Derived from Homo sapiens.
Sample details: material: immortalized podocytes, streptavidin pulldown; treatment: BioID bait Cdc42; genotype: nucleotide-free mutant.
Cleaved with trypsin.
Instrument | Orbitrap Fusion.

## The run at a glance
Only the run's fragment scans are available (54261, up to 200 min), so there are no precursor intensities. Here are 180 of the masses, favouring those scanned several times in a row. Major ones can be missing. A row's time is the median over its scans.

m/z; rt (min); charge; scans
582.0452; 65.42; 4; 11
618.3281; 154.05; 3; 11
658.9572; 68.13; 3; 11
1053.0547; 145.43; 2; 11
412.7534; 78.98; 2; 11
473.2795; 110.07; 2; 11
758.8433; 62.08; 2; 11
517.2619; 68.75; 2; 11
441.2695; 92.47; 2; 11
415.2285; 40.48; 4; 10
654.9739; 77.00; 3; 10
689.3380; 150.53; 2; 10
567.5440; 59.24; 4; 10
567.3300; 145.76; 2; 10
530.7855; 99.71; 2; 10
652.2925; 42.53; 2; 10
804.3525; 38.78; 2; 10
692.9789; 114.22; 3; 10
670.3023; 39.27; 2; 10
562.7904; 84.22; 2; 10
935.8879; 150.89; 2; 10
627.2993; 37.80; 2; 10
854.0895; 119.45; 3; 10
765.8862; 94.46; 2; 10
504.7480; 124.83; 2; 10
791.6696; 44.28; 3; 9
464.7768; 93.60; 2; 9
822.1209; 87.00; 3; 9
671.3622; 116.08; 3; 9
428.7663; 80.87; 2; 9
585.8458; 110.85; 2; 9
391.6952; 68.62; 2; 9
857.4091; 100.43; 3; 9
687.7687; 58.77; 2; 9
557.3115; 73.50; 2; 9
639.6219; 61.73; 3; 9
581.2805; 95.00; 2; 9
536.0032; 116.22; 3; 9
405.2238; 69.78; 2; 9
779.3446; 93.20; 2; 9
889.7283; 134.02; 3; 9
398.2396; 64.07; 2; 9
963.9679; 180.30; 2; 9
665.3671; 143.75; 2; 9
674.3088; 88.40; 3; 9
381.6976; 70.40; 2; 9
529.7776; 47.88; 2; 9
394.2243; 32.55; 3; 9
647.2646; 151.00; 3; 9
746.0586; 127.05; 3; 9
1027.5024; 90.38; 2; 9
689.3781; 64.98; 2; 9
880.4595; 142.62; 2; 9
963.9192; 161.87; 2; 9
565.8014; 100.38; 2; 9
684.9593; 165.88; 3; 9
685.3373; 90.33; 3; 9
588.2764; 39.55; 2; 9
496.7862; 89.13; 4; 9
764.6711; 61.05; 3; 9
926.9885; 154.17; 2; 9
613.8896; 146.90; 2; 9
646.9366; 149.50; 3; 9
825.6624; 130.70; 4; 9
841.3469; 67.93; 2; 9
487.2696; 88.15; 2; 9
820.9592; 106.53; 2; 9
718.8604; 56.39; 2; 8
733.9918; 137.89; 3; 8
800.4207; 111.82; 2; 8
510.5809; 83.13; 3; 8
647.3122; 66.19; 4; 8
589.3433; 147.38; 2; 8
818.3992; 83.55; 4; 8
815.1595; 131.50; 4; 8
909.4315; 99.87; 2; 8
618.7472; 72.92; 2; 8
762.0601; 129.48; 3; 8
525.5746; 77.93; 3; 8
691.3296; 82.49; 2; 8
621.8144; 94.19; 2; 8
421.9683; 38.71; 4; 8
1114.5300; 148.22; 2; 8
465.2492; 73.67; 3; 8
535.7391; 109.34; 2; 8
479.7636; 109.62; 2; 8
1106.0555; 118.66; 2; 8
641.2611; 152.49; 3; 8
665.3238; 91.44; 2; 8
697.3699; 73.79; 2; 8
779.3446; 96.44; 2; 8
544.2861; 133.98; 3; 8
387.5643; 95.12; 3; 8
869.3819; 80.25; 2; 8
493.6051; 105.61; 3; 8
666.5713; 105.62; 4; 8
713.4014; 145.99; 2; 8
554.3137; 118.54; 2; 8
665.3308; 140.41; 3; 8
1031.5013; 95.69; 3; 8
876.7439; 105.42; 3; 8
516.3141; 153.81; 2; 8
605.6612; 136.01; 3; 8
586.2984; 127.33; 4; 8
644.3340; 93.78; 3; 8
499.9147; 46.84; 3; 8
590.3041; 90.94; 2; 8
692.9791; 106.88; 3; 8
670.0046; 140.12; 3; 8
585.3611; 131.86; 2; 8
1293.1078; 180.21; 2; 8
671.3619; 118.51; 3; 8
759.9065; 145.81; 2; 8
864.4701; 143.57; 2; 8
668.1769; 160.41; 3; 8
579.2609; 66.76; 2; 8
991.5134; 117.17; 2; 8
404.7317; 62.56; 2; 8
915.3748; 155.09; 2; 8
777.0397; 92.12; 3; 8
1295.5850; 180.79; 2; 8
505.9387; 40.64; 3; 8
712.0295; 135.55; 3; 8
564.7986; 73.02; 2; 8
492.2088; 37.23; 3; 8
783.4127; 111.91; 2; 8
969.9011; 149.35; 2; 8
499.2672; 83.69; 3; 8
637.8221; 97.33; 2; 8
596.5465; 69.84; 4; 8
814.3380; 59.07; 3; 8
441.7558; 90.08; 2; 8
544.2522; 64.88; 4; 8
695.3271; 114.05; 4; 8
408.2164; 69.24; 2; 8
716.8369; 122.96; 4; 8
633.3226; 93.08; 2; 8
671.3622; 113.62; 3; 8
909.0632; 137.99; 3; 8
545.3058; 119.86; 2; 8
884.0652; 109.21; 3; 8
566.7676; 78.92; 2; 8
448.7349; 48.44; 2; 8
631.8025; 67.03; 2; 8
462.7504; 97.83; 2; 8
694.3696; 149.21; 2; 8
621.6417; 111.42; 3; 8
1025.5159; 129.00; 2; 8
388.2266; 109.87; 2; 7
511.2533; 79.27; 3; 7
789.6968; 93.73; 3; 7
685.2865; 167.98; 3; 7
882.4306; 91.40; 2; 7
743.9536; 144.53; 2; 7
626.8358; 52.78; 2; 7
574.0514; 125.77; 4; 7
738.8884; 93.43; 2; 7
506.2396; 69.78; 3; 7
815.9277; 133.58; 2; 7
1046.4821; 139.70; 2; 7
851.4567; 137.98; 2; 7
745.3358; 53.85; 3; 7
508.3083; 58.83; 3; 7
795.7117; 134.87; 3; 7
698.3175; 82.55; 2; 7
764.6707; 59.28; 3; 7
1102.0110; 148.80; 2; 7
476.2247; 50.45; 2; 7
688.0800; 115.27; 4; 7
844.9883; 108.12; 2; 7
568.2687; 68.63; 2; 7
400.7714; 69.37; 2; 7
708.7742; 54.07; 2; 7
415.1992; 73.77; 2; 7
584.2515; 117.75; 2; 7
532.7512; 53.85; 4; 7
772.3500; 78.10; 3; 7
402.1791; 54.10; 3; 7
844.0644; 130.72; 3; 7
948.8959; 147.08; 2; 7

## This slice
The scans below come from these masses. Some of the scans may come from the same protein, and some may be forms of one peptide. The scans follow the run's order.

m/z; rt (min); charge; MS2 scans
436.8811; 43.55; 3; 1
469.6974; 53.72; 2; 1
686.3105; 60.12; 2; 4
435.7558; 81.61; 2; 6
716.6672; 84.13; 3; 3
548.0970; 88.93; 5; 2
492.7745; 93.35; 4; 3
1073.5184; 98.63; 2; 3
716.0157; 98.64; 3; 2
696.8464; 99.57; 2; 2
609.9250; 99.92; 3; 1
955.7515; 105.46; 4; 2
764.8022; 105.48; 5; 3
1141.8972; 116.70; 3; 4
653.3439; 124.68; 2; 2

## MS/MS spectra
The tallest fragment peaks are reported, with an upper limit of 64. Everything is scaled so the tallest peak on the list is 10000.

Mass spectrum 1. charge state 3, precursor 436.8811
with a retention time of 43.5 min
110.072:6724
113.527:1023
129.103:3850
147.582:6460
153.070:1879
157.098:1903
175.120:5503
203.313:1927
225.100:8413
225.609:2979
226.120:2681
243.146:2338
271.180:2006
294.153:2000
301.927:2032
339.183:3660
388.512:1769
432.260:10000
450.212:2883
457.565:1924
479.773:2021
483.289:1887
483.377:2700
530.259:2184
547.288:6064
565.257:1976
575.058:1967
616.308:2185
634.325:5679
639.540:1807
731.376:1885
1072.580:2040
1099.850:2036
Peptide call: HSPQQPSN(+0.98)GSLR [99%]
Ions assigned:
110.07 → imm H
175.12 → y1
225.10 → b2
225.61 → b4^2+
226.12 → int. PQ
271.18 → y2-NH3
294.15 → a3
432.26 → y4
450.21 → b4
530.26 → y5-NH3
547.29 → y5
616.31 → y6-H2O
634.33 → y6
731.38 → y7

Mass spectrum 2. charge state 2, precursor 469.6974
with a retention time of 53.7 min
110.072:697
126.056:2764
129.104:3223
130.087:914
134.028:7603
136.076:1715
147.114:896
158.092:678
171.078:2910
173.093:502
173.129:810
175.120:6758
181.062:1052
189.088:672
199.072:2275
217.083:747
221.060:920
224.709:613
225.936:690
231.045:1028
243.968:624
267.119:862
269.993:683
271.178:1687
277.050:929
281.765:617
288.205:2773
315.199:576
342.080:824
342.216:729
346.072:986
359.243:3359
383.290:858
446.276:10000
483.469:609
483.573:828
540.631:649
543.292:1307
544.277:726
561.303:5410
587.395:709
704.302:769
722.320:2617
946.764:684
Peptide call: ESC(+58.01)DSALR [99%]
Ions assigned:
158.09 → y1-NH3
175.12 → y1
189.09 → a2
199.07 → b2-H2O
217.08 → b2
271.18 → y2-NH3
277.05 → int. C(+58.01)D
288.21 → y2
342.22 → y3-NH3
359.24 → y3
446.28 → y4
543.29 → y5-H2O
544.28 → y5-NH3
561.30 → y5
704.30 → y6-H2O
722.32 → y6

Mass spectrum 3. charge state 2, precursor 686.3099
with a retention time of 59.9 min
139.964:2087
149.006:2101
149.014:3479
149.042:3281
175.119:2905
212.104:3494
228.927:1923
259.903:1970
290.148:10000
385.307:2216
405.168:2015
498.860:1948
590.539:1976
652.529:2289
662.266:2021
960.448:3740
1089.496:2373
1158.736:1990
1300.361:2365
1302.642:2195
Peptide call: GGPAEGQLQEN(+0.98)DR [99%]
Ions assigned:
175.12 → y1
212.10 → b3
290.15 → y2
405.17 → y3
662.27 → y5
960.45 → y8
1089.50 → y9

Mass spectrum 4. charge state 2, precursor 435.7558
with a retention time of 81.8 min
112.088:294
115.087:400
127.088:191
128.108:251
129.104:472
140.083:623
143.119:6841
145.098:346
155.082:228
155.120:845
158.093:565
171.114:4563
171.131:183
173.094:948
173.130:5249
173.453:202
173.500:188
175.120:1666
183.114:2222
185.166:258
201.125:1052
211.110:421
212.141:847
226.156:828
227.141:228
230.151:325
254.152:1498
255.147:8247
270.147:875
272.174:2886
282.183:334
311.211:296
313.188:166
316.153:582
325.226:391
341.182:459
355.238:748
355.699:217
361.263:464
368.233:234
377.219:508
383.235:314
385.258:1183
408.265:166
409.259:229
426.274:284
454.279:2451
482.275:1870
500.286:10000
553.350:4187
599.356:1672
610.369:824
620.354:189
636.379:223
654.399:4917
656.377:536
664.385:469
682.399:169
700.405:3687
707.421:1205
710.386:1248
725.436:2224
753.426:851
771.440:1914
Peptide call: VATVS(+27.99)LPR [90%]
Ions assigned:
112.09 → imm R-NH3
143.12 → a2
145.10 → int. AT-CO
155.08 → int. AT-H2O
158.09 → y1-NH3
171.11 → b2
173.09 → int. AT
173.13 → int. TV-CO
175.12 → y1
183.11 → int. TV-H2O
201.13 → int. TV
254.15 → b3-H2O
255.15 → y2-NH3
272.17 → y2
316.15 → int. TVS(+27.99)
368.23 → y3-NH3
377.22 → y7-H2O^2+
385.26 → y3
482.28 → y4-H2O
500.29 → y4
599.36 → y5
682.40 → y6-H2O
700.41 → y6
753.43 → y7-H2O
771.44 → y7

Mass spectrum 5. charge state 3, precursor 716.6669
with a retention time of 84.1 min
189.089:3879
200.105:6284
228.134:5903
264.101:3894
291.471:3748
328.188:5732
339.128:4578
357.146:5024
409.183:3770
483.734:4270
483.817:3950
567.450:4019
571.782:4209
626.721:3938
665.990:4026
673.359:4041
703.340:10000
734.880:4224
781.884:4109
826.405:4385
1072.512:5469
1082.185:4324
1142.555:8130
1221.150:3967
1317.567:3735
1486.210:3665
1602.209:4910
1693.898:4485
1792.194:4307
Peptide call: not identified

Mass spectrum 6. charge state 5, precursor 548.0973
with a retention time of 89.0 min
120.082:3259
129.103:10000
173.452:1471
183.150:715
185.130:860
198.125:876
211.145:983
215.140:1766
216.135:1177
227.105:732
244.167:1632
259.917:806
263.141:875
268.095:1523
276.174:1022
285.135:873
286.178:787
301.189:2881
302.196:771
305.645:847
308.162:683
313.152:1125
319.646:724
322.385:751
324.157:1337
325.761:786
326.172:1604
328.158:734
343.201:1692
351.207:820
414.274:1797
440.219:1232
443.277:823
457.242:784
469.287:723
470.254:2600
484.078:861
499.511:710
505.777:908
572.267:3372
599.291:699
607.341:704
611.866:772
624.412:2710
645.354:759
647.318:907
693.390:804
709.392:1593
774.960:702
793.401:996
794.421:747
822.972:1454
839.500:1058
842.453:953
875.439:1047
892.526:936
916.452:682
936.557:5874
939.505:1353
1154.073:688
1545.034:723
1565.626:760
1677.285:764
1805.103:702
Peptide call: KDVNDTGSFKPPEVASKPSGAPIIGPK [90%]
Ions assigned:
120.08 → imm F
129.10 → y1-H2O
216.14 → a2
227.11 → b2-NH3
244.17 → y2
301.19 → y3
313.15 → int. PSGA
324.16 → int. PPE
326.17 → b3-NH3
328.16 → b6-H2O^2+
343.20 → b3
414.27 → y4
440.22 → b4-NH3
457.24 → b4
572.27 → b5
611.87 → y13^2+
624.41 → y6
793.40 → b15^2+
822.97 → y17^2+
839.50 → y9
936.56 → y10

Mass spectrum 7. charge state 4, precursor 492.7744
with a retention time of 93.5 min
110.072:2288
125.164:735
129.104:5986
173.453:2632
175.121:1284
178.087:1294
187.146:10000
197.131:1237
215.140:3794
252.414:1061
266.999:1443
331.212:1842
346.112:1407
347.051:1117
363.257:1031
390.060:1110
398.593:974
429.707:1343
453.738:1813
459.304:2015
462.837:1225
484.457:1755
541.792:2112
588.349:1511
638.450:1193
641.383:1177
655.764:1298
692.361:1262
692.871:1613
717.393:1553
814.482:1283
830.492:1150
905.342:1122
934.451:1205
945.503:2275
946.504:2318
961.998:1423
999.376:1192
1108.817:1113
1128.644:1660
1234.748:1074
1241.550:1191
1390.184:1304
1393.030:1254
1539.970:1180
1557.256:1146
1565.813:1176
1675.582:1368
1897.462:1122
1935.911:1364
Peptide call: TIEIKSITHDIEEKGVR [99%]
Ions assigned:
110.07 → imm H
175.12 → y1
187.15 → a2
197.13 → b2-H2O
215.14 → b2
331.21 → y3
459.30 → y4
541.79 → y9^2+
588.35 → y5
692.36 → y12^2+
717.39 → y6
830.49 → y7
945.50 → y8
946.50 → y8 isotope

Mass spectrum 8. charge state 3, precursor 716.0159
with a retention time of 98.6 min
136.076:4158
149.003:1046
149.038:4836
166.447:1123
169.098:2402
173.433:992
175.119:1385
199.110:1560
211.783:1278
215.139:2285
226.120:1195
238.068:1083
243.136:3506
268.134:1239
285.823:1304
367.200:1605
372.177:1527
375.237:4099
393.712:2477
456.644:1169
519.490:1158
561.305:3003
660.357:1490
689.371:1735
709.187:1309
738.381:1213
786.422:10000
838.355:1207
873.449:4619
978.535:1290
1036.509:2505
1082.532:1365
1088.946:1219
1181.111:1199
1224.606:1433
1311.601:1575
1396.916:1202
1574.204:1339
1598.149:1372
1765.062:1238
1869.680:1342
Peptide call: LEEPTPAPSTSYSPQADSLR [99%]
Ions assigned:
136.08 → imm Y
169.10 → int. PA
175.12 → y1
199.11 → int. PT
215.14 → a2
226.12 → int. PQ
243.14 → b2
367.20 → int. PTPA
372.18 → b3
375.24 → y3
393.71 → y7^2+
561.31 → y5
689.37 → y6
738.38 → b7
786.42 → y7
873.45 → y8
1036.51 → y9
1224.61 → y11
1311.60 → y12

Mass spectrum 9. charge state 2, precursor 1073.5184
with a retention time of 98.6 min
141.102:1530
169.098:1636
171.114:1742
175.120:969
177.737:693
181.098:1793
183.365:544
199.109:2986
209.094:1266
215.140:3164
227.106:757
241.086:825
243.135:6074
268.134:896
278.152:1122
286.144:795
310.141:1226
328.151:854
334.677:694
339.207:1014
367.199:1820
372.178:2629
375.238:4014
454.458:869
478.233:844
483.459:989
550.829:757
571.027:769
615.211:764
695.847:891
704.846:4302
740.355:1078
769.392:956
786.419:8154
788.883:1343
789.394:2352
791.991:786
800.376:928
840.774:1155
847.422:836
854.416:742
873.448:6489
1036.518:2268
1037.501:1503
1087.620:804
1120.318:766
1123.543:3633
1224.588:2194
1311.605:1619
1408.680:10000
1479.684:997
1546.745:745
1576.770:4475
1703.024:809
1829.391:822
The same neutral mass as scan 8, at another charge and at about the same time. The peaks in common include scan 8's b3, y1, y3, y7, y8, y9, y11 and y12.
Peptide call: LEEPTPAPSTSYSPQADSLR [99%]
Ions assigned:
141.10 → int. PA-CO
169.10 → int. PA
171.11 → int. PT-CO
175.12 → y1
181.10 → int. PT-H2O
199.11 → int. PT
209.09 → int. EP-H2O
215.14 → a2
227.11 → int. EP
243.14 → b2
310.14 → int. EPT-H2O
328.15 → int. EPT
367.20 → int. PTPA
372.18 → b3
375.24 → y3
695.85 → y13-H2O^2+
704.85 → y13^2+
740.36 → y14^2+
769.39 → y7-NH3
786.42 → y7
788.88 → y15^2+
873.45 → y8
1036.52 → y9
1123.54 → y10
1224.59 → y11
1311.61 → y12
1408.68 → y13
1576.77 → y15

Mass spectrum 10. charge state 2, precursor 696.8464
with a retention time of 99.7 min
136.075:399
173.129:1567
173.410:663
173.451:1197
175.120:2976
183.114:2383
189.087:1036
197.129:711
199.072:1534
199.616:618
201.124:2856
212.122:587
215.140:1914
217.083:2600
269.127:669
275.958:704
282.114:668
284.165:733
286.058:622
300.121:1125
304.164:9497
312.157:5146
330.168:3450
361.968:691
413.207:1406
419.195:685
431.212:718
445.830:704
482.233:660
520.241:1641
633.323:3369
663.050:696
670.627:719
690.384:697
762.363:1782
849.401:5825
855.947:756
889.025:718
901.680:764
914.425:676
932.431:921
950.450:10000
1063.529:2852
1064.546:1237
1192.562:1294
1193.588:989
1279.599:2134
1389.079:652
Peptide call: ISELTSELTDER [99%]
Ions assigned:
173.13 → a2
175.12 → y1
183.11 → b2-H2O
189.09 → int. TS
197.13 → int. LT-H2O
199.07 → int. SE-H2O
201.12 → b2
215.14 → int. LT
217.08 → int. SE
304.16 → y2
312.16 → b3-H2O
330.17 → b3
419.20 → y3
520.24 → y4
633.32 → y5
762.36 → y6
849.40 → y7
932.43 → y8-H2O
950.45 → y8
1063.53 → y9
1192.56 → y10
1279.60 → y11

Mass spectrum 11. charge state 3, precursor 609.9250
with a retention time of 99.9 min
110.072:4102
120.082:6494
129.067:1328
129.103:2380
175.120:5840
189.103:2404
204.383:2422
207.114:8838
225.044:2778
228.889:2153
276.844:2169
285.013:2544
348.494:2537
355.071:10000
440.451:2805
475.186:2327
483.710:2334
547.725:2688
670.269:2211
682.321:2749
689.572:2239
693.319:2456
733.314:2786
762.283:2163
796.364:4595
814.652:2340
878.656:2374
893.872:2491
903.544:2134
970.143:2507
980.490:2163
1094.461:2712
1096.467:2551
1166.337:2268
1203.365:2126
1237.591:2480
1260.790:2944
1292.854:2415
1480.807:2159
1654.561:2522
Peptide call: GASFEELC(+58.01)HNYTQDR [90%]
Ions assigned:
110.07 → imm H
120.08 → imm F
129.07 → b2
175.12 → y1
547.73 → y8^2+
682.32 → y5
733.31 → y11^2+
796.36 → y6

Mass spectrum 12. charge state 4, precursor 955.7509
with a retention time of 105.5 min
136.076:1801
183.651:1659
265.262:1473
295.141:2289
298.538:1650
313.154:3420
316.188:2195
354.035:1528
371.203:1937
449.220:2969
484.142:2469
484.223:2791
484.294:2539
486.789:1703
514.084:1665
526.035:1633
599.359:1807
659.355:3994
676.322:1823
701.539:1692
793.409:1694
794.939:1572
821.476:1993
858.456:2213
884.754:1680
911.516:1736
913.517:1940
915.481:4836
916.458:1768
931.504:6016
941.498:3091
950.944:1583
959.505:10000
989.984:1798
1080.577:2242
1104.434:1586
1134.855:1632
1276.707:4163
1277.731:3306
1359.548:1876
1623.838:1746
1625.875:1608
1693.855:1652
Peptide call: RYEPIQATPPPPPLPSQYAQPSQPVTSASLHIHSK [90%]
Ions assigned:
136.08 → imm Y
295.14 → int. PSQ-H2O
313.15 → int. PSQ
371.20 → y3
449.22 → b3
484.29 → y4
599.36 → int. PPPPPL
659.36 → b5
794.94 → y15^2+
821.48 → y7
858.46 → b7
931.50 → a8
941.50 → b8-H2O
959.51 → b8
1080.58 → y10
1276.71 → y12

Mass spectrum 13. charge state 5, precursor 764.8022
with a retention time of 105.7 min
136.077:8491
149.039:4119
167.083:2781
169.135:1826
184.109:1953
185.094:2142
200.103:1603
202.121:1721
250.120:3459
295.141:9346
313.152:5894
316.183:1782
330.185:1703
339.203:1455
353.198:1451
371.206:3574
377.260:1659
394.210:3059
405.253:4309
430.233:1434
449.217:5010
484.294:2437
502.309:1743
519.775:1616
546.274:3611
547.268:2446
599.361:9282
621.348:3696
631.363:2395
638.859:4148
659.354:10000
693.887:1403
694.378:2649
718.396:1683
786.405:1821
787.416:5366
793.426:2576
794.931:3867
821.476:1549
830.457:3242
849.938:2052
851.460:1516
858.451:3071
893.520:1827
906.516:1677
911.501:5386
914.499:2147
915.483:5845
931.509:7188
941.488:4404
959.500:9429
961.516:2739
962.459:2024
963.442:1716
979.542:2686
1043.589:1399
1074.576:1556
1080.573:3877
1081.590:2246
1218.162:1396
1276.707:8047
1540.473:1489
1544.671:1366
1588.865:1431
The same neutral mass as scan 12, at another charge and at about the same time. The peaks in common include that scan's b7, b8, y3, y4, y7, y10, y12 and y15^2+.
Peptide call: RYEPIQATPPPPPLPSQYAQPSQPVTSASLHIHSK [90%]
Ions assigned:
136.08 → imm Y
167.08 → int. PS-H2O
185.09 → int. PS
200.10 → int. QA
295.14 → int. PSQ-H2O
313.15 → int. PSQ
330.19 → b5^2+
339.20 → int. PIQ
353.20 → y3-H2O
371.21 → y3
394.21 → b6^2+
405.25 → int. PPPL
449.22 → b3
484.29 → y4
502.31 → int. PPPPL
519.78 → b9-H2O^2+
546.27 → b4
599.36 → int. PPPPPL
621.35 → y5
631.36 → a5
638.86 → y12^2+
659.35 → b5
693.89 → y13-H2O^2+
694.38 → y13-NH3^2+
787.42 → b6
794.93 → y15^2+
821.48 → y7
830.46 → a7
858.45 → b7
931.51 → a8
941.49 → b8-H2O
959.50 → b8
961.52 → y9-H2O
979.54 → y9
1080.57 → y10
1276.71 → y12
1588.87 → y15

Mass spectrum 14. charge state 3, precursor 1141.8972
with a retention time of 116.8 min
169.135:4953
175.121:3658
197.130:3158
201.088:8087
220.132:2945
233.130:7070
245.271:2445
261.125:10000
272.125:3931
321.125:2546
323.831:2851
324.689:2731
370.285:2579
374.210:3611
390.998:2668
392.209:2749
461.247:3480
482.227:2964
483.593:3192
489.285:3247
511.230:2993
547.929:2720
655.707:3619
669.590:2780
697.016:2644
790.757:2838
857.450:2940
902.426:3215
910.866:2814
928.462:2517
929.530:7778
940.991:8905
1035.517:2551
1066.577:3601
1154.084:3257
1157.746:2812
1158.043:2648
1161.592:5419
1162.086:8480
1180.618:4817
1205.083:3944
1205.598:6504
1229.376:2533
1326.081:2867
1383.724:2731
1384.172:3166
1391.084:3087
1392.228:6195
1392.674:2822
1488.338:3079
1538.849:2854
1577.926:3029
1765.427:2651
Peptide call: AEASSPVPYLSPETNPASSTSAVNHNVNLTNVR [90%]
Ions assigned:
175.12 → y1
201.09 → b2
272.13 → b3
374.21 → int. PYL
489.29 → y4
902.43 → b9
929.53 → y8
940.99 → y18^2+
1066.58 → y9
1161.59 → y22^2+
1162.09 → y22^2+ isotope
1180.62 → y10
1205.08 → y23^2+

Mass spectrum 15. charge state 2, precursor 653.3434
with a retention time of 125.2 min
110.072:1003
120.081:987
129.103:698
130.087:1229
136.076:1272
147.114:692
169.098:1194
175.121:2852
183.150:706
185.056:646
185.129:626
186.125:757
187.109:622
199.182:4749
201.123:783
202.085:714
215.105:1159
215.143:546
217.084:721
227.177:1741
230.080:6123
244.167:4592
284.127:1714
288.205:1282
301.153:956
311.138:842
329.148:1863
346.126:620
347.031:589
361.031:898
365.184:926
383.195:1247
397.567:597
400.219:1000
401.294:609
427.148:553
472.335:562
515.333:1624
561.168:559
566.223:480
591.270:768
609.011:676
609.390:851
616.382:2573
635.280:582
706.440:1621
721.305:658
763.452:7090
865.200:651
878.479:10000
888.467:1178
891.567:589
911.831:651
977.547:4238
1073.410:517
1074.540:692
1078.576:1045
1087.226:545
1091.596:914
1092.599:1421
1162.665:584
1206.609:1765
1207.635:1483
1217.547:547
Peptide call: VN(+0.98)NVDFTNIIR [99%]
Ions assigned:
120.08 → imm F
175.12 → y1
187.11 → a2
199.18 → int. II-CO
202.09 → int. N(+0.98)N-CO
215.11 → b2
227.18 → int. II
230.08 → int. N(+0.98)N
288.21 → y2
301.15 → a3
311.14 → b3-H2O
329.15 → b3
401.29 → y3
515.33 → y4
616.38 → y5
763.45 → y6
878.48 → y7
977.55 → y8
1091.60 → y9
1206.61 → y10

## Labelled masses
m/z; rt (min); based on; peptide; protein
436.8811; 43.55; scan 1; HSPQQPSN(+0.98)GSLR; TJP1
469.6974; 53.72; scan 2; ESC(+58.01)DSALR; CAPZA1
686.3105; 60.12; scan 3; GGPAEGQLQEN(+0.98)DR; TJP1
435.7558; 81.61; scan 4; VATVS(+27.99)LPR; Trypsin (P00761) of Sus scrofa, a contaminant
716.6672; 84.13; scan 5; unlabelled; -
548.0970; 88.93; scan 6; KDVNDTGSFKPPEVASKPSGAPIIGPK; TJP1
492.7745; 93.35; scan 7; TIEIKSITHDIEEKGVR; SEPTIN9
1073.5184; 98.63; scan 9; LEEPTPAPSTSYSPQADSLR; TJP1
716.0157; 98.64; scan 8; LEEPTPAPSTSYSPQADSLR; TJP1
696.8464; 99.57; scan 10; ISELTSELTDER; MYO18A
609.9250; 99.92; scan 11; GASFEELC(+58.01)HNYTQDR; MYO18A
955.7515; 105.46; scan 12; RYEPIQATPPPPPLPSQYAQPSQPVTSASLHIHSK; TJP1
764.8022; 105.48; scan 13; RYEPIQATPPPPPLPSQYAQPSQPVTSASLHIHSK; TJP1
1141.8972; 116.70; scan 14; AEASSPVPYLSPETNPASSTSAVNHNVNLTNVR; TJP1
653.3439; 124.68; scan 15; VN(+0.98)NVDFTNIIR; TJP1

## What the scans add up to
- Scans 1, 3, 6, 8, 9, 12, 13, 14 and 15: 7 peptides of Tight junction protein 1 (TJP1, Q07157). These scans cover residues 62-74, 328-339, 470-480, 923-975, 1283-1309 and 1418-1452 of its 1748 residues.
- Scans 10 and 11: 2 peptides of Unconventional myosin-XVIIIa (MYO18A, Q92614). These scans cover residues 804-818 and 1291-1302 of its 2054 residues.